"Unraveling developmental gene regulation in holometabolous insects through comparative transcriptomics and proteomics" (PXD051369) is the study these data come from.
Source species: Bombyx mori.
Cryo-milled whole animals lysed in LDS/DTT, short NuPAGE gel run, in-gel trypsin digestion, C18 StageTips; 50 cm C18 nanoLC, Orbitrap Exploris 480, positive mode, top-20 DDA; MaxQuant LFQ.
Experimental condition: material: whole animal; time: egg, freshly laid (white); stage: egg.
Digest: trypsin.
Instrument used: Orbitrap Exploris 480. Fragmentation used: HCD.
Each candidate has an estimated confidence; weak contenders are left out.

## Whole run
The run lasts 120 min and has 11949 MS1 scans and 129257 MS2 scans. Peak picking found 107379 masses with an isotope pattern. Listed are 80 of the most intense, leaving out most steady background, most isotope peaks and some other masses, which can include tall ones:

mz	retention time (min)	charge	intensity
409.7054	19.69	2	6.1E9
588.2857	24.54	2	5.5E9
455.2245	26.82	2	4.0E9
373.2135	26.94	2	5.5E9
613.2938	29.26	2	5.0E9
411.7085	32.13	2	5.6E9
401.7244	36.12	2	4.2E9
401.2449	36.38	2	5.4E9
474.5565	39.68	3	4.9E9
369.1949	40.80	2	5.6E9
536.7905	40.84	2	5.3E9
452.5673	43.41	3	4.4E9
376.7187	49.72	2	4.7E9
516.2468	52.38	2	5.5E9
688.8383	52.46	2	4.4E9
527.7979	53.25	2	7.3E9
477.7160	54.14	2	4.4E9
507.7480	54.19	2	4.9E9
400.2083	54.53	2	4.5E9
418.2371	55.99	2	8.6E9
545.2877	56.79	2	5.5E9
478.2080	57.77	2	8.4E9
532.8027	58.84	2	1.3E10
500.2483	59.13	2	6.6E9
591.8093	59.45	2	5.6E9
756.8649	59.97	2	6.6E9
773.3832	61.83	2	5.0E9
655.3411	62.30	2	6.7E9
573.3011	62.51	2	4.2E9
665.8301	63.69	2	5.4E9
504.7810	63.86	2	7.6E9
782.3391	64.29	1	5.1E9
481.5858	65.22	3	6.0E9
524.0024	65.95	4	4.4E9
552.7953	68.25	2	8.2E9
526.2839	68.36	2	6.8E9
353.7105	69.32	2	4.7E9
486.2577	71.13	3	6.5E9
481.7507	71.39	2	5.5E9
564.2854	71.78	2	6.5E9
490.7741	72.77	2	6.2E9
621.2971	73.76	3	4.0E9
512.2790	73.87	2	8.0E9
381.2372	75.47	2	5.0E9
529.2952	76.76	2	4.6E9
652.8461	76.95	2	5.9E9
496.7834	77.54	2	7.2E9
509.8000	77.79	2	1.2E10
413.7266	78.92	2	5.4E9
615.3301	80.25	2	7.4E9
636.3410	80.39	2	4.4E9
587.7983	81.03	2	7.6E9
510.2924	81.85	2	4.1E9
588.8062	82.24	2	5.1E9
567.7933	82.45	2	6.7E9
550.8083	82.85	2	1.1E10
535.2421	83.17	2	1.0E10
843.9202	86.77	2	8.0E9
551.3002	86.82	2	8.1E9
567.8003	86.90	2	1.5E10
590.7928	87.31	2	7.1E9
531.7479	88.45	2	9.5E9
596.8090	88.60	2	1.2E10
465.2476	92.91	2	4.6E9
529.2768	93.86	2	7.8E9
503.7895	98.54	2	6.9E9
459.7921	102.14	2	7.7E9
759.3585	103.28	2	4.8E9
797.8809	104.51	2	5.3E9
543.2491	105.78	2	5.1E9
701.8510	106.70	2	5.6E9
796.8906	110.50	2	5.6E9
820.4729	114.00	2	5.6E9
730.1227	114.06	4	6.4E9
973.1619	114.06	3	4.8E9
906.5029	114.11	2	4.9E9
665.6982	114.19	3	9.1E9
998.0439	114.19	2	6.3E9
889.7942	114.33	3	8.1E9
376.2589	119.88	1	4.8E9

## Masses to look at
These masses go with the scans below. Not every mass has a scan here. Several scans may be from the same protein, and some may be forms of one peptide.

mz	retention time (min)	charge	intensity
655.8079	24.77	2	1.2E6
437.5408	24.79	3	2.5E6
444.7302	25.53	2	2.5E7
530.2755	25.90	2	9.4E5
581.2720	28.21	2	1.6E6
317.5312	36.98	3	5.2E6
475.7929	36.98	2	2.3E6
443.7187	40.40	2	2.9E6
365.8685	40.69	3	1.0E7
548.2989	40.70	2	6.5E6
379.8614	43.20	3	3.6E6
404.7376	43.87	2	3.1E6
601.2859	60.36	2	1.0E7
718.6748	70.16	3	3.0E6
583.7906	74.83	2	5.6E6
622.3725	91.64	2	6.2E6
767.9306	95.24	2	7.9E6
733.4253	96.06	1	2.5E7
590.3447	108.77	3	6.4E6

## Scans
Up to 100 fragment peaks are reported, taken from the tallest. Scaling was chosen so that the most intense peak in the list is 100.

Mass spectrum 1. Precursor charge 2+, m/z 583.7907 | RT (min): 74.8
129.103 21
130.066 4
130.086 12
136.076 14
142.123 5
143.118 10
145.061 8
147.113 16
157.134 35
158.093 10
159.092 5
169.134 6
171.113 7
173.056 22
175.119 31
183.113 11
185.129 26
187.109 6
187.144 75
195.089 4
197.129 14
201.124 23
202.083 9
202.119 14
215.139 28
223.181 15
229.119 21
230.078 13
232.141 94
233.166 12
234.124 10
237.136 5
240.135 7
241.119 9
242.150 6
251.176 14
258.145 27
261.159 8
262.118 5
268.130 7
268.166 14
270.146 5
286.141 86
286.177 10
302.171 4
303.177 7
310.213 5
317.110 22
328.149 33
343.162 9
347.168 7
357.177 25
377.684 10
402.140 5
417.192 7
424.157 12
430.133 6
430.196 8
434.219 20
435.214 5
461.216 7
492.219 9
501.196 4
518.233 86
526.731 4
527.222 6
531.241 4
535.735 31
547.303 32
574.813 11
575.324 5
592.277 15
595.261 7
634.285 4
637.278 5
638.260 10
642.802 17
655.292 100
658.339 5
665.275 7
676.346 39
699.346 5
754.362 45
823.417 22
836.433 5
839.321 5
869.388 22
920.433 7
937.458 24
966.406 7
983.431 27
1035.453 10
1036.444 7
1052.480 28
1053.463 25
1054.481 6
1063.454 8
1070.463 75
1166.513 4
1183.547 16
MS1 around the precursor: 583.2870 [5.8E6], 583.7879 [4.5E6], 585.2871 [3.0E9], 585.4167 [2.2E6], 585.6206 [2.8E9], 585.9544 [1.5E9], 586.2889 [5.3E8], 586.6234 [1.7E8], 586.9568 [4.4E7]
Peak identities: 175.119: y1 +R | 303.177: y2 +Q | 434.219: y3 +M | 547.303: y4 +I | 676.346: y5 +E | 823.417: y6 +F | 937.458: y7 +N | 1052.480: y8 +D | 229.119: b2 +LD | 343.162: b3 +N | 158.093: y1-NH3 | 417.192: y3-NH3 | 658.339: y5-H2O | 920.433: y7-NH3 | 1035.453: y8-NH3 | 518.233: y8-NH3^2 | 201.124: a2
First choice: LDNFEIMQR with an M+1 precursor
Posterior probability: 0.99
Source protein: MICOS complex subunit MIC60 (A0A8R2M9R1)

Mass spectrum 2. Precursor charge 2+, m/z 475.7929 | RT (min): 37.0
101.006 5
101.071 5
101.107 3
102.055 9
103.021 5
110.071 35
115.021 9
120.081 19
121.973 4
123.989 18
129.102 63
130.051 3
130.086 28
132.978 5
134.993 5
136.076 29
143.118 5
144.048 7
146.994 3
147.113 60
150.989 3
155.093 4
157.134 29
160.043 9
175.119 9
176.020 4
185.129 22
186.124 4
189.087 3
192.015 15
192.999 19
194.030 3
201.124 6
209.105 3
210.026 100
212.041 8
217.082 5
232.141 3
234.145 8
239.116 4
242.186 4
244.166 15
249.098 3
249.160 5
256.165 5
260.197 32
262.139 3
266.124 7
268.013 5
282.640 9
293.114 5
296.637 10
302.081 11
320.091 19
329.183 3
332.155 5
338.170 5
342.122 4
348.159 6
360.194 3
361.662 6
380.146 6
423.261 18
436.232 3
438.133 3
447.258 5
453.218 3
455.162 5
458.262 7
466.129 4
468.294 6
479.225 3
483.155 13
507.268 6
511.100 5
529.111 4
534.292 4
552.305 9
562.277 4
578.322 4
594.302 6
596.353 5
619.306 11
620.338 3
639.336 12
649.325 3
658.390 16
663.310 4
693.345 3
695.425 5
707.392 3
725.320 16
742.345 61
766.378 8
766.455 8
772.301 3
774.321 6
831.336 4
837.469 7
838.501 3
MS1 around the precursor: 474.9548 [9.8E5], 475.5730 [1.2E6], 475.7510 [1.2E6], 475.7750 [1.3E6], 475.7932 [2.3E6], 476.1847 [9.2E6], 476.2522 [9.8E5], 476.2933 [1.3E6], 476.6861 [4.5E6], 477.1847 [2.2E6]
Peak identities: 147.113: y1 +K | 260.197: y2 +L | 468.294: y4 +HA | 596.353: y5 +Q | 695.425: y6 +V | 766.455: y7 +A | 185.129: b2 +LA | 256.165: b3 +A | 129.102: y1-H2O | 130.086: y1-NH3 | 242.186: y2-H2O | 157.134: a2 | 436.232: int. AVQH | 101.071: imm(Q) | 101.107: imm(K) | 110.071: imm(H)
First choice: LAAVQHALK
Posterior probability: 0.98
Source protein: MICOS complex subunit MIC60 (A0A8R2M9R1)

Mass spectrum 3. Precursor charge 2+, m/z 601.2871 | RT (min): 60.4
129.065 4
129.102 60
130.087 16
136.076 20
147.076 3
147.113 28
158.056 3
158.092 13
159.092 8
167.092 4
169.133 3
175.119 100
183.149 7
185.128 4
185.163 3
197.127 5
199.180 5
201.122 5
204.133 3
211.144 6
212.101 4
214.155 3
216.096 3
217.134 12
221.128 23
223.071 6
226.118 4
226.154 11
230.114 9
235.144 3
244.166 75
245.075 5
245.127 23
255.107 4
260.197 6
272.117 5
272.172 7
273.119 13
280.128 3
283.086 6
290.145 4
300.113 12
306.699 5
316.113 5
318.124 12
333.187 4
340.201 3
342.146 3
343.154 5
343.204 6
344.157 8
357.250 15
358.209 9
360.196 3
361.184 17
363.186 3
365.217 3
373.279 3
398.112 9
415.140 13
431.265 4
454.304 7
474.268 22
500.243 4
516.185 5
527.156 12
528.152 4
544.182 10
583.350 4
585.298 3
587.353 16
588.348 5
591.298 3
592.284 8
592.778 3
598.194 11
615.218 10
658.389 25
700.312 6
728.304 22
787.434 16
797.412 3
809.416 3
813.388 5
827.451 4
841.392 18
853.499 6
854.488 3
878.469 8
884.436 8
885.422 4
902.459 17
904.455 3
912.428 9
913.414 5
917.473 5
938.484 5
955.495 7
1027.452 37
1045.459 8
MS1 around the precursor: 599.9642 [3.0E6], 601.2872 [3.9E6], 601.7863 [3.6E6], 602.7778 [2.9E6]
Peak identities: 175.119: y1 +R | 290.145: y2 +D | 361.184: y3 +A | 474.268: y4 +L | 587.353: y5 +L | 658.389: y6 +A | 787.434: y7 +E | 902.459: y8 +D | 300.113: b2 +C[+39.9949]R | 415.140: b3 +D | 544.182: b4 +E | 615.218: b5 +A | 728.304: b6 +L | 841.392: b7 +L | 912.428: b8 +A | 1027.452: b9 +D | 158.092: y1-NH3 | 273.119: y2-NH3 | 344.157: y3-NH3 | 283.086: b2-NH3 | 398.112: b3-NH3 | 527.156: b4-NH3 | 598.194: b5-NH3 | 272.117: a2 | 516.185: a4 | 700.312: a6 | 813.388: a7 | 884.436: a8 | 592.284: parent-H2O^2 | 592.778: parent-NH3^2 | 185.128: int. AL | 245.075: int. DE | 316.113: int. DEA
First choice: C[+39.9949]RDEALLADR
Posterior probability: 0.75
Lower-ranked matches: another sequence or form (confidence 0.25)
Source protein: MICOS complex subunit MIC60 (A0A8R2M9R1), if the peptide is right

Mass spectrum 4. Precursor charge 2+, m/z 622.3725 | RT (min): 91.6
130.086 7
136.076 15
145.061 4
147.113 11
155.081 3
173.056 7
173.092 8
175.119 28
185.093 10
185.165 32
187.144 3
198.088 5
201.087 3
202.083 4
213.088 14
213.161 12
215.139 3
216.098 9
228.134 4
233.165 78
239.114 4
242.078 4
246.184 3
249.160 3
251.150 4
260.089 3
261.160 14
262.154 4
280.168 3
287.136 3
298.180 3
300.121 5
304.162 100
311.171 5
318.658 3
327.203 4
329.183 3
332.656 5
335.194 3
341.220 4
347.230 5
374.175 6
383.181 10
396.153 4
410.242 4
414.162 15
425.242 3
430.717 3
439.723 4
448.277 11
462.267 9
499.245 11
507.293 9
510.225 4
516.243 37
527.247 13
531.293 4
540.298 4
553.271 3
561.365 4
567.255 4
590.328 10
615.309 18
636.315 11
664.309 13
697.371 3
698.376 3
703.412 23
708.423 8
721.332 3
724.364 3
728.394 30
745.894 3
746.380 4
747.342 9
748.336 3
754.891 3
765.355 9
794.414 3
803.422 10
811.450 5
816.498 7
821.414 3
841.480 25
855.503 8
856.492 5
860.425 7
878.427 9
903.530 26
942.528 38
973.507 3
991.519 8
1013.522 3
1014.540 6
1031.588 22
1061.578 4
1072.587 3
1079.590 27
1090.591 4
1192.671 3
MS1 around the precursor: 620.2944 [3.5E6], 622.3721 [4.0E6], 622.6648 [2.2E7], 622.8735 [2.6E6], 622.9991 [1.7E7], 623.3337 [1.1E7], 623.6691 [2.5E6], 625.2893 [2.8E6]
Peak identities: 175.119: y1 +R | 262.154: y2 +S | 462.267: y4 +SI | 590.328: y5 +Q | 703.412: y6 +L | 816.498: y7 +I | 903.530: y8 +S | 1031.588: y9 +Q | 213.161: b2 +LV | 341.220: b3 +Q | 507.293: y9-H2O^2 | 410.242: b4-H2O | 185.165: a2
First choice: LVQSILQSISR
Posterior probability: 0.99
Source protein: MICOS complex subunit MIC60 (A0A8R2M9R1)
Another precursor seems to contribute: LFPDSNLHTIIVPDER (3+), giving 261.160: b2 | 304.162: y2 | 516.243: y4 | 615.309: y5 | 728.394: y6 | 841.480: y7 | 942.528: y8 | 1079.590: y9 | 1192.671: y10

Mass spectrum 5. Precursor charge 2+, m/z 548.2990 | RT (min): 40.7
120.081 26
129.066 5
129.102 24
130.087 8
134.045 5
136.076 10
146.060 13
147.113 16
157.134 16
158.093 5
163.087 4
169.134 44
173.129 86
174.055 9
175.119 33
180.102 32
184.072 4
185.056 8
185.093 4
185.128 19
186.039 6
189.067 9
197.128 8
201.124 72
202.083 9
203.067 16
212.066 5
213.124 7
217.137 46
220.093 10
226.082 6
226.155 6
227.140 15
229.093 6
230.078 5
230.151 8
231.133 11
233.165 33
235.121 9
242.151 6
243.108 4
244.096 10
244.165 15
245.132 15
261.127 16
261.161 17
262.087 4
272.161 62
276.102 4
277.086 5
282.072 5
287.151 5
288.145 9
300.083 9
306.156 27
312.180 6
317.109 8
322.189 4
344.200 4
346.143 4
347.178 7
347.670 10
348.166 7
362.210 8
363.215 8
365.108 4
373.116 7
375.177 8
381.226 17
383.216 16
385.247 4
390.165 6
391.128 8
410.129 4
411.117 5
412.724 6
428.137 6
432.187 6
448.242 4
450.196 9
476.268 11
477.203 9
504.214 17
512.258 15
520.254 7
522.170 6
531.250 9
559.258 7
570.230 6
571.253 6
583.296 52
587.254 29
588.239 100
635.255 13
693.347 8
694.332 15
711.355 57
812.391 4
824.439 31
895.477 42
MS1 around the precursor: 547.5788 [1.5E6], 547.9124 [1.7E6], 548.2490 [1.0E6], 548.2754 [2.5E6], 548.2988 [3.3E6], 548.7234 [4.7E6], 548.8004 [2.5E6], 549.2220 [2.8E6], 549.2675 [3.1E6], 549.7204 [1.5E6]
Peak identities: 175.119: y1 +R | 312.180: y2 +H | 383.216: y3 +A | 512.258: y4 +E | 583.296: y5 +A | 711.355: y6 +Q | 824.439: y7 +L | 412.724: y7^2 | 895.477: y8 +A | 448.242: y8^2 | 201.124: b2 +SL | 272.161: b3 +A | 385.247: b4 +L | 158.093: y1-NH3 | 693.347: y6-H2O | 694.332: y6-NH3 | 347.178: y6-H2O^2 | 347.670: y6-NH3^2 | 173.129: a2 | 244.165: a3
First choice: SLALQAEAHR
Posterior probability: 0.99
Source protein: MICOS complex subunit MIC60 (A0A8R2M9R1)

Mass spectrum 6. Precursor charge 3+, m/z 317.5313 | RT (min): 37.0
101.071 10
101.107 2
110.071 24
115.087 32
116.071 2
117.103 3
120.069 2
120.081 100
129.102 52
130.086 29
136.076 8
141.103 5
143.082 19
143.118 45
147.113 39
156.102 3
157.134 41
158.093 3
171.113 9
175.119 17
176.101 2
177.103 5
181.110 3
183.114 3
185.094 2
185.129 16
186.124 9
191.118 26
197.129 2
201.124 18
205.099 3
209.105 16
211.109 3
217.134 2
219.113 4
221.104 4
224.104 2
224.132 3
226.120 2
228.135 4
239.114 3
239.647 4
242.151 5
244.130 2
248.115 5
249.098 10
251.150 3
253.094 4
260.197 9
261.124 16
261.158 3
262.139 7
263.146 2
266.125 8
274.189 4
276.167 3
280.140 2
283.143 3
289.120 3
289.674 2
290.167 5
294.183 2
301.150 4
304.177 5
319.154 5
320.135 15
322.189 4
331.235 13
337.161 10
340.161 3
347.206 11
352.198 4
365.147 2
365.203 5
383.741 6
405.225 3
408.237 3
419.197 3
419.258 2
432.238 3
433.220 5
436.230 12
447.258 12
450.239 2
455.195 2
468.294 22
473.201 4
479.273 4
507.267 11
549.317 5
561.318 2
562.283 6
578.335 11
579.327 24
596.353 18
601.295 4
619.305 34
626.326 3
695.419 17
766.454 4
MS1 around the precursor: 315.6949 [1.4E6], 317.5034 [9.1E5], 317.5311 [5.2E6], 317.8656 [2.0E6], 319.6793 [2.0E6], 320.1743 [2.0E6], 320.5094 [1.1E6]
The same neutral mass as scan 2, at another charge and at about the same time. Shared peaks include that scan's b2, y1, y2, y4, y5, y6 and y7.
Peak identities: 147.113: y1 +K | 260.197: y2 +L | 331.235: y3 +A | 468.294: y4 +H | 596.353: y5 +Q | 695.419: y6 +V | 766.454: y7 +A | 185.129: b2 +LA | 129.102: y1-H2O | 130.086: y1-NH3 | 579.327: y5-NH3 | 290.167: y5-NH3^2 | 157.134: a2 | 242.151: int. AAV | 322.189: int. HAL | 337.161: int. QHA | 436.230: int. AVQH | 101.071: imm(Q) | 101.107: imm(K) | 110.071: imm(H)
First choice: LAAVQHALK
Posterior probability: 0.99
Source protein: MICOS complex subunit MIC60 (A0A8R2M9R1)

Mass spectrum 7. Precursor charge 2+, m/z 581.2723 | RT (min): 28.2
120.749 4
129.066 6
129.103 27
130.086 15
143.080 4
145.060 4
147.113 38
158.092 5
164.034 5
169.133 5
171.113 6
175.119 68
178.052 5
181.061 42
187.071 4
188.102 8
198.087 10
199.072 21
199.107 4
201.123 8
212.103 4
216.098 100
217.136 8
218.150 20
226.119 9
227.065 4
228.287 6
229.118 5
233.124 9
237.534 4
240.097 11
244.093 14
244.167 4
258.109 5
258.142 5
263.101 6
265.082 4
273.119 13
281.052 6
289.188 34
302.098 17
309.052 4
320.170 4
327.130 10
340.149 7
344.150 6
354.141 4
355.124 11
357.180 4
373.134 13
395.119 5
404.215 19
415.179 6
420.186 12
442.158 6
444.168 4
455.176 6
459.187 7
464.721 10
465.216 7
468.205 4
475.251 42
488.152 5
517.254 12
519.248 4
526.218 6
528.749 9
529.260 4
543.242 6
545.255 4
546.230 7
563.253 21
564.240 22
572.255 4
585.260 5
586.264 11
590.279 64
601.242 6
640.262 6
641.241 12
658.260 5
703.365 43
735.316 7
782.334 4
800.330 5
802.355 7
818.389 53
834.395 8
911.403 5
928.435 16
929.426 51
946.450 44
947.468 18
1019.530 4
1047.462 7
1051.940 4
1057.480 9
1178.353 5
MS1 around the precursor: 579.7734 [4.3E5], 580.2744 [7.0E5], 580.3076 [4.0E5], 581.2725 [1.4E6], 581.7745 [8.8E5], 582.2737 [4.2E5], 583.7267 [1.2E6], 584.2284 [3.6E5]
Peak identities: 147.113: y1 +K | 218.150: y2 +A | 289.188: y3 +A | 404.215: y4 +D | 475.251: y5 +A | 590.279: y6 +D | 703.365: y7 +I | 818.389: y8 +D | 946.450: y9 +Q | 216.098: b2 +SQ | 459.187: b4 +QD | 129.103: y1-H2O | 130.086: y1-NH3 | 201.123: y2-NH3 | 928.435: y9-H2O | 929.426: y9-NH3 | 464.721: y9-H2O^2 | 465.216: y9-NH3^2 | 1057.480: y10-NH3 | 528.749: y10-H2O^2 | 198.087: b2-H2O | 199.072: b2-NH3 | 327.130: b3-NH3 | 442.158: b4-NH3 | 188.102: a2 | 187.071: int. DA | 229.118: int. DI | 244.093: int. QD | 258.109: int. ADA | 302.098: int. DAD | 357.180: int. QDI | 373.134: int. DADA
First choice: SQQDIDADAAK
Posterior probability: 0.99
Source protein: MICOS complex subunit MIC60 (A0A8R2M9R1)

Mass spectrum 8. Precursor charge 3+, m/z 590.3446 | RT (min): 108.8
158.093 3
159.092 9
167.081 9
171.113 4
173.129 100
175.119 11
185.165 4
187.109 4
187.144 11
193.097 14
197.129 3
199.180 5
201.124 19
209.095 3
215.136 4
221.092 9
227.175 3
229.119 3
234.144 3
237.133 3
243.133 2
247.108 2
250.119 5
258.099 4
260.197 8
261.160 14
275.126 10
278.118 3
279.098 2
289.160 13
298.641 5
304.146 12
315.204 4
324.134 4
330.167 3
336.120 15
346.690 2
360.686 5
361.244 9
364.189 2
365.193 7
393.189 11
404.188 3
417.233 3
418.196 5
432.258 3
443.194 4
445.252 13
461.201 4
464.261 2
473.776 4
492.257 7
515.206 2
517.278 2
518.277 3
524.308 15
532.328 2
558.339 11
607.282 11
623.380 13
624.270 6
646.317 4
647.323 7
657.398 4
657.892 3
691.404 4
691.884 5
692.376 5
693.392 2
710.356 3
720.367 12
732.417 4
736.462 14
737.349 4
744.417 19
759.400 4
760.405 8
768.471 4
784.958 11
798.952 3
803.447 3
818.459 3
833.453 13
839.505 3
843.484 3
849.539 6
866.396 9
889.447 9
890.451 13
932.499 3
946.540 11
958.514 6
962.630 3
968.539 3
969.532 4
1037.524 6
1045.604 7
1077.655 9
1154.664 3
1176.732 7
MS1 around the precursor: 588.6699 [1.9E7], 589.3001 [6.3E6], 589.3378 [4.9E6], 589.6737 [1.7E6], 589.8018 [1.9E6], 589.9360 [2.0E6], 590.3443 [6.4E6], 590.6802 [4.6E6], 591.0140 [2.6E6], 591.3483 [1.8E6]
Peak identities: 260.197: y2 +LK | 361.244: y3 +T | 524.308: y4 +Y | 623.380: y5 +V | 736.462: y6 +L | 849.539: y7 +L | 962.630: y8 +L | 1077.655: y9 +D | 1176.732: y10 +V | 657.398: y11^2 +H | 784.958: y14^2 +PSA | 201.124: b2 +SL | 692.376: b7 | 346.690: b7^2 | 173.129: a2 | 364.189: int. VYT | 393.189: int. PSAH | 492.257: int. PSAHV | 607.282: int. PSAHVD
First choice: SLPSAHVDLLLVYTLK
Posterior probability: 0.99
Source protein: MICOS complex subunit MIC60 (A0A8R2M9R1)

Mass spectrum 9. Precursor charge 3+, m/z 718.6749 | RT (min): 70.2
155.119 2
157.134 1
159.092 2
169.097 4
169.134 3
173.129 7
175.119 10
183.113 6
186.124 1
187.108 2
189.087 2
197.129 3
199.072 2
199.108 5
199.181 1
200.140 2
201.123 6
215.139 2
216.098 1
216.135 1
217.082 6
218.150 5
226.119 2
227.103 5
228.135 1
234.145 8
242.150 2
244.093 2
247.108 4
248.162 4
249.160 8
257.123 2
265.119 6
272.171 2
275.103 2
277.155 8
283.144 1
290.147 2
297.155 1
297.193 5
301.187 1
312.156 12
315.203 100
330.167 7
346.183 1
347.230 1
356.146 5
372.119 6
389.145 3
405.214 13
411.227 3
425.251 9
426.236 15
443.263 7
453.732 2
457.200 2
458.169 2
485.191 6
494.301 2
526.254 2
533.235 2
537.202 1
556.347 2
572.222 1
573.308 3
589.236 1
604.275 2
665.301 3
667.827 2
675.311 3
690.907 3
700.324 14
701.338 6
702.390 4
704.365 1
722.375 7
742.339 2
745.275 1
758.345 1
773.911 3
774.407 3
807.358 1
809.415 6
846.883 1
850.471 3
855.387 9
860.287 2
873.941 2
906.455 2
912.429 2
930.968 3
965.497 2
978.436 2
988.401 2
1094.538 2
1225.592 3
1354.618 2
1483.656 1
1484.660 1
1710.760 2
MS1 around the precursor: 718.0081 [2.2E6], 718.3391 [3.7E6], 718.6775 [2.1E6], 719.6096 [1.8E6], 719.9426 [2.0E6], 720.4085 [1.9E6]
Peak identities: 248.162: y2 +TK | 411.227: y3 +Y | 526.254: y4 +D | 722.375: y6 +PV | 850.471: y7 +K | 965.497: y8 +D | 1094.538: y9 +E | 1225.592: y10 +M | 1354.618: y11 +E | 1483.656: y12 +E | 742.339: y12^2 | 855.387: y14^2 +PE | 201.123: b2 +LS | 330.167: b3 +E | 704.365: y6-H2O | 846.883: y14-NH3^2 | 183.113: b2-H2O | 312.156: b3-H2O | 173.129: a2 | 1484.660: y12 iso1
First choice: LSELPEEEMEDKPVDYTK with an M+2 precursor
Posterior probability: 0.99
Source protein: MICOS complex subunit MIC60 (A0A8R2M9R1)

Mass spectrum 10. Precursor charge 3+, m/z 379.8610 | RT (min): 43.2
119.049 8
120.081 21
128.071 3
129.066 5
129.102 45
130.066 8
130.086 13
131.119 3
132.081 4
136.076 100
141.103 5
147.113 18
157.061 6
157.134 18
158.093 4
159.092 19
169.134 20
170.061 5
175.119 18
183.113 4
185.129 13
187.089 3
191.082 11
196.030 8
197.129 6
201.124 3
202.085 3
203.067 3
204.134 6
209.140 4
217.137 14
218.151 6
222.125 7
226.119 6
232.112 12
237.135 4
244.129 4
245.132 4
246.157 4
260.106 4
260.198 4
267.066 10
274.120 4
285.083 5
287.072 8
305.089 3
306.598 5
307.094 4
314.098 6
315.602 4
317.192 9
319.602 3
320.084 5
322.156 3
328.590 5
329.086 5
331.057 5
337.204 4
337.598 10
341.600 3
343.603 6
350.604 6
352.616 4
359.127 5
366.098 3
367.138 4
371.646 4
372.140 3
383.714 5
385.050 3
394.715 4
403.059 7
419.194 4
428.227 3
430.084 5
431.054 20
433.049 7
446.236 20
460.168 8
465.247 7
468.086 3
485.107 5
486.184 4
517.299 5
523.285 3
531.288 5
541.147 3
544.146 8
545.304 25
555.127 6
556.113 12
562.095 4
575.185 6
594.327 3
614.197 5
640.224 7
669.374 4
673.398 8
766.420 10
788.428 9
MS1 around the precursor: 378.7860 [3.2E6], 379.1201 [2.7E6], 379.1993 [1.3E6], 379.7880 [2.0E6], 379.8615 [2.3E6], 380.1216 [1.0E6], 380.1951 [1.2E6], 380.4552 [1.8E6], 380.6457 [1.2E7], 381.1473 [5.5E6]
Peak identities: 175.119: y1 +R | 246.157: y2 +A | 317.192: y3 +A | 446.236: y4 +E | 545.304: y5 +V | 673.398: y6 +K | 337.204: y6^2 | 788.428: y7 +D | 394.715: y7^2 | 158.093: y1-NH3 | 428.227: y4-H2O | 322.156: a2 | 136.076: imm(Y) | 159.092: imm(W)
First choice: YWDKVEAAR
Posterior probability: 0.99
Source protein: MICOS complex subunit MIC60 (A0A8R2M9R1)

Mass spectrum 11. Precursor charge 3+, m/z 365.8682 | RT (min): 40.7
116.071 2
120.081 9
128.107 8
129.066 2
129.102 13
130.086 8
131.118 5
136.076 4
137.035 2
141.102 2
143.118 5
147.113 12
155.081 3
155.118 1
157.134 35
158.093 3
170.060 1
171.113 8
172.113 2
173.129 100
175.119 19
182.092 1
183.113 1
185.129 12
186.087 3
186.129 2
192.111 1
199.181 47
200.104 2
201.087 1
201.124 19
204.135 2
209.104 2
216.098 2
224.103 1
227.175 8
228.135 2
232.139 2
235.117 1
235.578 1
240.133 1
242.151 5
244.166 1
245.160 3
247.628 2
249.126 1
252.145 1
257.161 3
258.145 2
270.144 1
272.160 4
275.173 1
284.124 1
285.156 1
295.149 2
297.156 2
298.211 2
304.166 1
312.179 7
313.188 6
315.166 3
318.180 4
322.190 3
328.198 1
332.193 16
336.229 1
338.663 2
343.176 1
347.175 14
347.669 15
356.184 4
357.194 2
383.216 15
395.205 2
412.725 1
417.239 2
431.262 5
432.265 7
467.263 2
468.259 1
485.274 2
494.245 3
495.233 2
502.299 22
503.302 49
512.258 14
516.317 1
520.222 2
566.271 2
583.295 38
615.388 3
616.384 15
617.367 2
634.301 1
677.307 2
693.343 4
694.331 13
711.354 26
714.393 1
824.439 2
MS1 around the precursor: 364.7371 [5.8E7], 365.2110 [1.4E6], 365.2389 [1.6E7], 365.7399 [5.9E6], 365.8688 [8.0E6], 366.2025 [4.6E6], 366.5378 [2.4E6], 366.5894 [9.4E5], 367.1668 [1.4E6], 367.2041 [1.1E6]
The same neutral mass as scan 5, in a different charge state and at about the same time. Recurring here: scan 5's y1, y2, y3, y4, y5, y6, y7 and y7^2.
Peak identities: 175.119: y1 +R | 312.179: y2 +H | 383.216: y3 +A | 192.111: y3^2 | 512.258: y4 +E | 583.295: y5 +A | 711.354: y6 +Q | 356.184: y6^2 | 824.439: y7 +L | 412.725: y7^2 | 201.124: b2 +SL | 272.160: b3 +A | 158.093: y1-NH3 | 295.149: y2-NH3 | 494.245: y4-H2O | 495.233: y4-NH3 | 247.628: y4-H2O^2 | 566.271: y5-NH3 | 693.343: y6-H2O | 694.331: y6-NH3 | 347.175: y6-H2O^2 | 347.669: y6-NH3^2 | 183.113: b2-H2O | 173.129: a2 | 244.166: a3 | 157.134: int. LA-CO | 185.129: int. LA | 200.104: int. QA | 201.087: int. AE | 209.104: int. AH | 242.151: int. LQ | 298.211: int. LAL | 313.188: int. ALQ
First choice: SLALQAEAHR
Posterior probability: 0.99
Source protein: MICOS complex subunit MIC60 (A0A8R2M9R1)

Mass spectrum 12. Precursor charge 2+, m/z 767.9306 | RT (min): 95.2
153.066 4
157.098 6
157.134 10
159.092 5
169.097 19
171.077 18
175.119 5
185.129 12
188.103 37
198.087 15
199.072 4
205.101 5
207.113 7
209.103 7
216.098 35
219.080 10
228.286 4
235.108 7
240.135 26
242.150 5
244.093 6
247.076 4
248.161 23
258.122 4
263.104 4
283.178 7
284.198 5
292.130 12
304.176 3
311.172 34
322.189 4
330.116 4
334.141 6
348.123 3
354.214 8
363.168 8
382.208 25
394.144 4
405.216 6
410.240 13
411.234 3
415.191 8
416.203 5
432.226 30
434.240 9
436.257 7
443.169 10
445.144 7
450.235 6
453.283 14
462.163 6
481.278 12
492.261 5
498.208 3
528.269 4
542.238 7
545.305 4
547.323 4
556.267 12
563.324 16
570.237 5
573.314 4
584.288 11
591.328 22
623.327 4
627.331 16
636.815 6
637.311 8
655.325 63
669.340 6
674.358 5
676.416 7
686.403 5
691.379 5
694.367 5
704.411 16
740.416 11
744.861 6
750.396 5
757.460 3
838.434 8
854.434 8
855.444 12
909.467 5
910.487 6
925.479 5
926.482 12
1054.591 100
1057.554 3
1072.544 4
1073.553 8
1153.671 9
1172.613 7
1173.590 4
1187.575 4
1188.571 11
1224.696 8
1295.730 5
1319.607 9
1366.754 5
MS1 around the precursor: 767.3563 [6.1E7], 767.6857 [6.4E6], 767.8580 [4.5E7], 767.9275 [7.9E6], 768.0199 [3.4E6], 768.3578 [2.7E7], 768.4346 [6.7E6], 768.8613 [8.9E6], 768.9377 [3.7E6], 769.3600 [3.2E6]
Peak identities: 175.119: y1 +R | 545.305: y4 +QLE | 757.460: y6 +LV | 1054.591: y9 +PAE | 1224.696: y11 +AV | 1295.730: y12 +A | 169.097: b2 +AP | 240.135: b3 +A | 311.172: b4 +A | 382.208: b5 +A | 481.278: b6 +V | 283.178: a4 | 354.214: a5 | 453.283: a6 | 242.150: int. AAV | 410.240: int. PAAAV
First choice: APAAAVPAELVQLER
Posterior probability: 0.98
Source protein: MICOS complex subunit MIC60 (A0A8R2M9R1)

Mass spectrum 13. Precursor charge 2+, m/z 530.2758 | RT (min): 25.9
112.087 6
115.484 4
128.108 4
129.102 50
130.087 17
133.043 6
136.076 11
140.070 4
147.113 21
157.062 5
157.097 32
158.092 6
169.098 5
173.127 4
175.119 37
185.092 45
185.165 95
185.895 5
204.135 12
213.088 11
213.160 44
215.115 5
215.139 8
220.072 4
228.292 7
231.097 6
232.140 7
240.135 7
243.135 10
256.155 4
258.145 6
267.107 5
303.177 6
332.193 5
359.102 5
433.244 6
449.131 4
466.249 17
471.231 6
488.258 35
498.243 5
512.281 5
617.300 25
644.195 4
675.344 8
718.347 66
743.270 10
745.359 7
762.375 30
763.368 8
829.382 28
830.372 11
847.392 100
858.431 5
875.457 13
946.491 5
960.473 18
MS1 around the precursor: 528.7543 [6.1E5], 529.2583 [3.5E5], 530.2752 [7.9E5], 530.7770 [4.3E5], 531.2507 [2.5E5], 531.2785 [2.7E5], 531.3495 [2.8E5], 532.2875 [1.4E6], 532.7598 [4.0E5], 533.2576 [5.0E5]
Peak identities: 175.119: y1 +R | 303.177: y2 +Q | 488.258: y4 +GQ | 617.300: y5 +E | 718.347: y6 +T | 847.392: y7 +E | 960.473: y8 +L | 213.160: b2 +VL | 158.092: y1-NH3 | 471.231: y4-NH3 | 829.382: y7-H2O | 830.372: y7-NH3 | 185.165: a2 | 213.088: int. ET-H2O | 215.139: int. LE-CO | 231.097: int. ET | 243.135: int. LE | 112.087: imm(R-NH3)
First choice: VLETEGQQR
Posterior probability: 0.99
Source protein: Transforming acidic coiled-coil-containing protein C-terminal domain-containing protein (A0A8R2M7A6)

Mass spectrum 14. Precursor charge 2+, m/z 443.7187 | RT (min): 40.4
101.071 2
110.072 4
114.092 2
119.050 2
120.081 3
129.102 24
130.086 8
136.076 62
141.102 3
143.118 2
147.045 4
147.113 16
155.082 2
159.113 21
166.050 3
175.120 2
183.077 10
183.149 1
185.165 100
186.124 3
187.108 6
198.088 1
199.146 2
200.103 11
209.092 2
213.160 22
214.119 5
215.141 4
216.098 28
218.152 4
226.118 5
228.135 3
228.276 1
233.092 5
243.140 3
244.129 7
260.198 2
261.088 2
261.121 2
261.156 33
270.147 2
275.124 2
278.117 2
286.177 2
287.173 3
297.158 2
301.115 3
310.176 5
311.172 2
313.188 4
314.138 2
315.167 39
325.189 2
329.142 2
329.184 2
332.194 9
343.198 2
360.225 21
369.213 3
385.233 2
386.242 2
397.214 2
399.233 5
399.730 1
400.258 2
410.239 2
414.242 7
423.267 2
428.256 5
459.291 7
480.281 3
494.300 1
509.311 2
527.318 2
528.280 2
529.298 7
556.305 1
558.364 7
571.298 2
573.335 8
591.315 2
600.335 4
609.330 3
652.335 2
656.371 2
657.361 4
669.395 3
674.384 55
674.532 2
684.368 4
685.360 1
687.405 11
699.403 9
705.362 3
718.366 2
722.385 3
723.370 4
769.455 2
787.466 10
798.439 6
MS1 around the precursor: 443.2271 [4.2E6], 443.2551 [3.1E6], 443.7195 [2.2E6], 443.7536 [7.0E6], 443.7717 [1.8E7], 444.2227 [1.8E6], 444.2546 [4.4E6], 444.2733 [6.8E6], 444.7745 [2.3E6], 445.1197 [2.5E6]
Peak identities: 147.113: y1 +K | 310.176: y2 +Y | 423.267: y3 +L | 494.300: y4 +A | 609.330: y5 +D | 723.370: y6 +N | 278.117: b2 +YN | 129.102: y1-H2O | 130.086: y1-NH3 | 591.315: y5-H2O | 705.362: y6-H2O | 261.088: b2-NH3 | 136.076: imm(Y)
First choice: YNDALYK
Posterior probability: 0.90
Source protein: MICOS complex subunit MIC60 (A0A8R2M9R1)

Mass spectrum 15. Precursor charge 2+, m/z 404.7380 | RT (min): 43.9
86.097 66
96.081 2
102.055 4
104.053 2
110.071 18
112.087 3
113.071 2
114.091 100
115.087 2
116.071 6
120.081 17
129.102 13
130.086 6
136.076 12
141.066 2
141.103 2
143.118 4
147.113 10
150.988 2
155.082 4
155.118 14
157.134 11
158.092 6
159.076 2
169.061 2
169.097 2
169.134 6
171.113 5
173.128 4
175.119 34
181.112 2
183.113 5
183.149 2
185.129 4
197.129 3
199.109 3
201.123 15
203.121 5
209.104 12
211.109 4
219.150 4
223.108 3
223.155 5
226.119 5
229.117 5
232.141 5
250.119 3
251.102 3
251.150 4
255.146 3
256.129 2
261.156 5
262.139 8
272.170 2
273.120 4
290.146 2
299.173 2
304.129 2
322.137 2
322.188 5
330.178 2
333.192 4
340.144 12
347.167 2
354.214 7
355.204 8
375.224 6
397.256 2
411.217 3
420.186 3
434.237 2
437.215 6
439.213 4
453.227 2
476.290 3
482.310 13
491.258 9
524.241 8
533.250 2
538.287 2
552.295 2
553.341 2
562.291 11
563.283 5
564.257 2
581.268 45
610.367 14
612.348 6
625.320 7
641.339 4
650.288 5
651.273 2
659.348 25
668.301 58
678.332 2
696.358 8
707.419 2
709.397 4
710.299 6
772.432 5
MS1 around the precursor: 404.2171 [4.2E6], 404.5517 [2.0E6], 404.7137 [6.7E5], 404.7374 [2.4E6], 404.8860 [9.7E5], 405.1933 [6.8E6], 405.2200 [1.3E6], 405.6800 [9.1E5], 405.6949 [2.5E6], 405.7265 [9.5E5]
Peak identities: 175.119: y1 +R | 272.170: y2 +P | 482.310: y4 +PL | 553.341: y5 +A | 610.367: y6 +G | 707.419: y7 +P | 354.214: y7^2 | 199.109: b2 +TP | 256.129: b3 +G | 158.092: y1-NH3 | 255.146: y2-NH3 | 171.113: a2 | 86.097: imm(L/I) | 112.087: imm(R-NH3)
First choice: TPGAPLPR
Posterior probability: 0.99
Source protein: Transforming acidic coiled-coil-containing protein C-terminal domain-containing protein (A0A8R2M7A6)

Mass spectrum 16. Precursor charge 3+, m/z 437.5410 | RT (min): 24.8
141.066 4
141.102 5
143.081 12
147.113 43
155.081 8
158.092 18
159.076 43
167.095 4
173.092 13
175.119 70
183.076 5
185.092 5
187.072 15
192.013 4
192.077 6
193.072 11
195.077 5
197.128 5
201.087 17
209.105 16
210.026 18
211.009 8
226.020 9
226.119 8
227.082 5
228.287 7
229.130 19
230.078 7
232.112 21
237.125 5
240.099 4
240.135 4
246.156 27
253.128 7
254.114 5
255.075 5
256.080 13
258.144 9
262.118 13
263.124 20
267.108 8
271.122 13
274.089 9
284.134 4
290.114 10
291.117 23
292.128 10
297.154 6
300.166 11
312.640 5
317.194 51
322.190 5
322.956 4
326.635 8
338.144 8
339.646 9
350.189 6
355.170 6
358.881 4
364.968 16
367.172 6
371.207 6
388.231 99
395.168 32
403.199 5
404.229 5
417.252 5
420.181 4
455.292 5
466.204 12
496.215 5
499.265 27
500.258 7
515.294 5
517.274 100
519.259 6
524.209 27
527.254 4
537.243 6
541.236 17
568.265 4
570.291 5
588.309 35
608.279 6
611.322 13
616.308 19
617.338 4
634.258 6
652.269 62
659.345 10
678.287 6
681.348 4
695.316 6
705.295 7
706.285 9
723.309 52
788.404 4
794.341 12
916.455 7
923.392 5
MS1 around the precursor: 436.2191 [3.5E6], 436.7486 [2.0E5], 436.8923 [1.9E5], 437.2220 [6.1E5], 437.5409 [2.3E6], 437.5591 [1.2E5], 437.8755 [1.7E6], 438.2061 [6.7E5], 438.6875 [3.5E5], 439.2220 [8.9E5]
Peak identities: 175.119: y1 +R | 246.156: y2 +A | 317.194: y3 +A | 388.231: y4 +A | 517.274: y5 +E | 588.309: y6 +A | 659.345: y7 +A | 916.455: y9 +EQ | 527.254: y10^2 +H | 187.072: b2 +DA | 395.168: b4 +AH | 524.209: b5 +E | 652.269: b6 +Q | 326.635: b6^2 | 723.309: b7 +A | 794.341: b8 +A | 923.392: b9 +E | 158.092: y1-NH3 | 229.130: y2-NH3 | 300.166: y3-NH3 | 371.207: y4-NH3 | 499.265: y5-H2O | 570.291: y6-H2O | 240.099: b3-H2O | 634.258: b6-H2O | 705.295: b7-H2O | 706.285: b7-NH3 | 159.076: a2 | 367.172: a4 | 496.215: a5 | 695.316: a7 | 143.081: int. AA | 173.092: int. AE-CO | 183.076: int. AE-H2O | 201.087: int. AE | 209.105: int. AH | 267.108: int. HE | 338.144: int. AHE | 466.204: int. AHEQ
First choice: DAAHEQAAEAAAR
Posterior probability: 0.99
Source protein: MICOS complex subunit MIC60 (A0A8R2M9R1)

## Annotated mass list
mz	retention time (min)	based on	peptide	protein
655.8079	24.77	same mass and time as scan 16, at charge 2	DAAHEQAAEAAAR	MICOS complex subunit MIC60 (A0A8R2M9R1)
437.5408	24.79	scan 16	DAAHEQAAEAAAR	MICOS complex subunit MIC60 (A0A8R2M9R1)
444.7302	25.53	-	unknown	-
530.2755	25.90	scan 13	VLETEGQQR	Transforming acidic coiled-coil-containing protein C-terminal domain-containing protein (A0A8R2M7A6)
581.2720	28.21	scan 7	SQQDIDADAAK	MICOS complex subunit MIC60 (A0A8R2M9R1)
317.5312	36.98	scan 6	LAAVQHALK	MICOS complex subunit MIC60 (A0A8R2M9R1)
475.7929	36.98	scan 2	LAAVQHALK	MICOS complex subunit MIC60 (A0A8R2M9R1)
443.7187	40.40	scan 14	YNDALYK	MICOS complex subunit MIC60 (A0A8R2M9R1)
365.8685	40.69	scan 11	SLALQAEAHR	MICOS complex subunit MIC60 (A0A8R2M9R1)
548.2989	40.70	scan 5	SLALQAEAHR	MICOS complex subunit MIC60 (A0A8R2M9R1)
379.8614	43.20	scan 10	YWDKVEAAR	MICOS complex subunit MIC60 (A0A8R2M9R1)
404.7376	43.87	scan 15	TPGAPLPR	Transforming acidic coiled-coil-containing protein C-terminal domain-containing protein (A0A8R2M7A6)
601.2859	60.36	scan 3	C[+39.9949]RDEALLADR (uncertain)	MICOS complex subunit MIC60 (A0A8R2M9R1), if the peptide is right
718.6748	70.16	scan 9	LSELPEEEMEDKPVDYTK with an M+2 precursor	MICOS complex subunit MIC60 (A0A8R2M9R1)
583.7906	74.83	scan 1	LDNFEIMQR with an M+1 precursor	MICOS complex subunit MIC60 (A0A8R2M9R1)
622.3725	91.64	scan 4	LVQSILQSISR	MICOS complex subunit MIC60 (A0A8R2M9R1)
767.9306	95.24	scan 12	APAAAVPAELVQLER	MICOS complex subunit MIC60 (A0A8R2M9R1)
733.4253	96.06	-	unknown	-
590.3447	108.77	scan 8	SLPSAHVDLLLVYTLK	MICOS complex subunit MIC60 (A0A8R2M9R1)

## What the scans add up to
- Scans 1, 2, 4, 5, 6, 7, 8, 9, 10, 11, 12, 14 and 16: 11 peptides of MICOS complex subunit MIC60 (A0A8R2M9R1). These scans cover residues 134-144, 190-204, 227-233, 258-270, 327-335, 355-370, 426-435, 493-501, 551-561 and 615-641 of its 701 residues. Scan 3 may belong here too.
- Scans 13 and 15: 2 peptides of Transforming acidic coiled-coil-containing protein C-terminal domain-containing protein (A0A8R2M7A6). These scans cover residues 643-650 and 1622-1630 of its 1815 residues.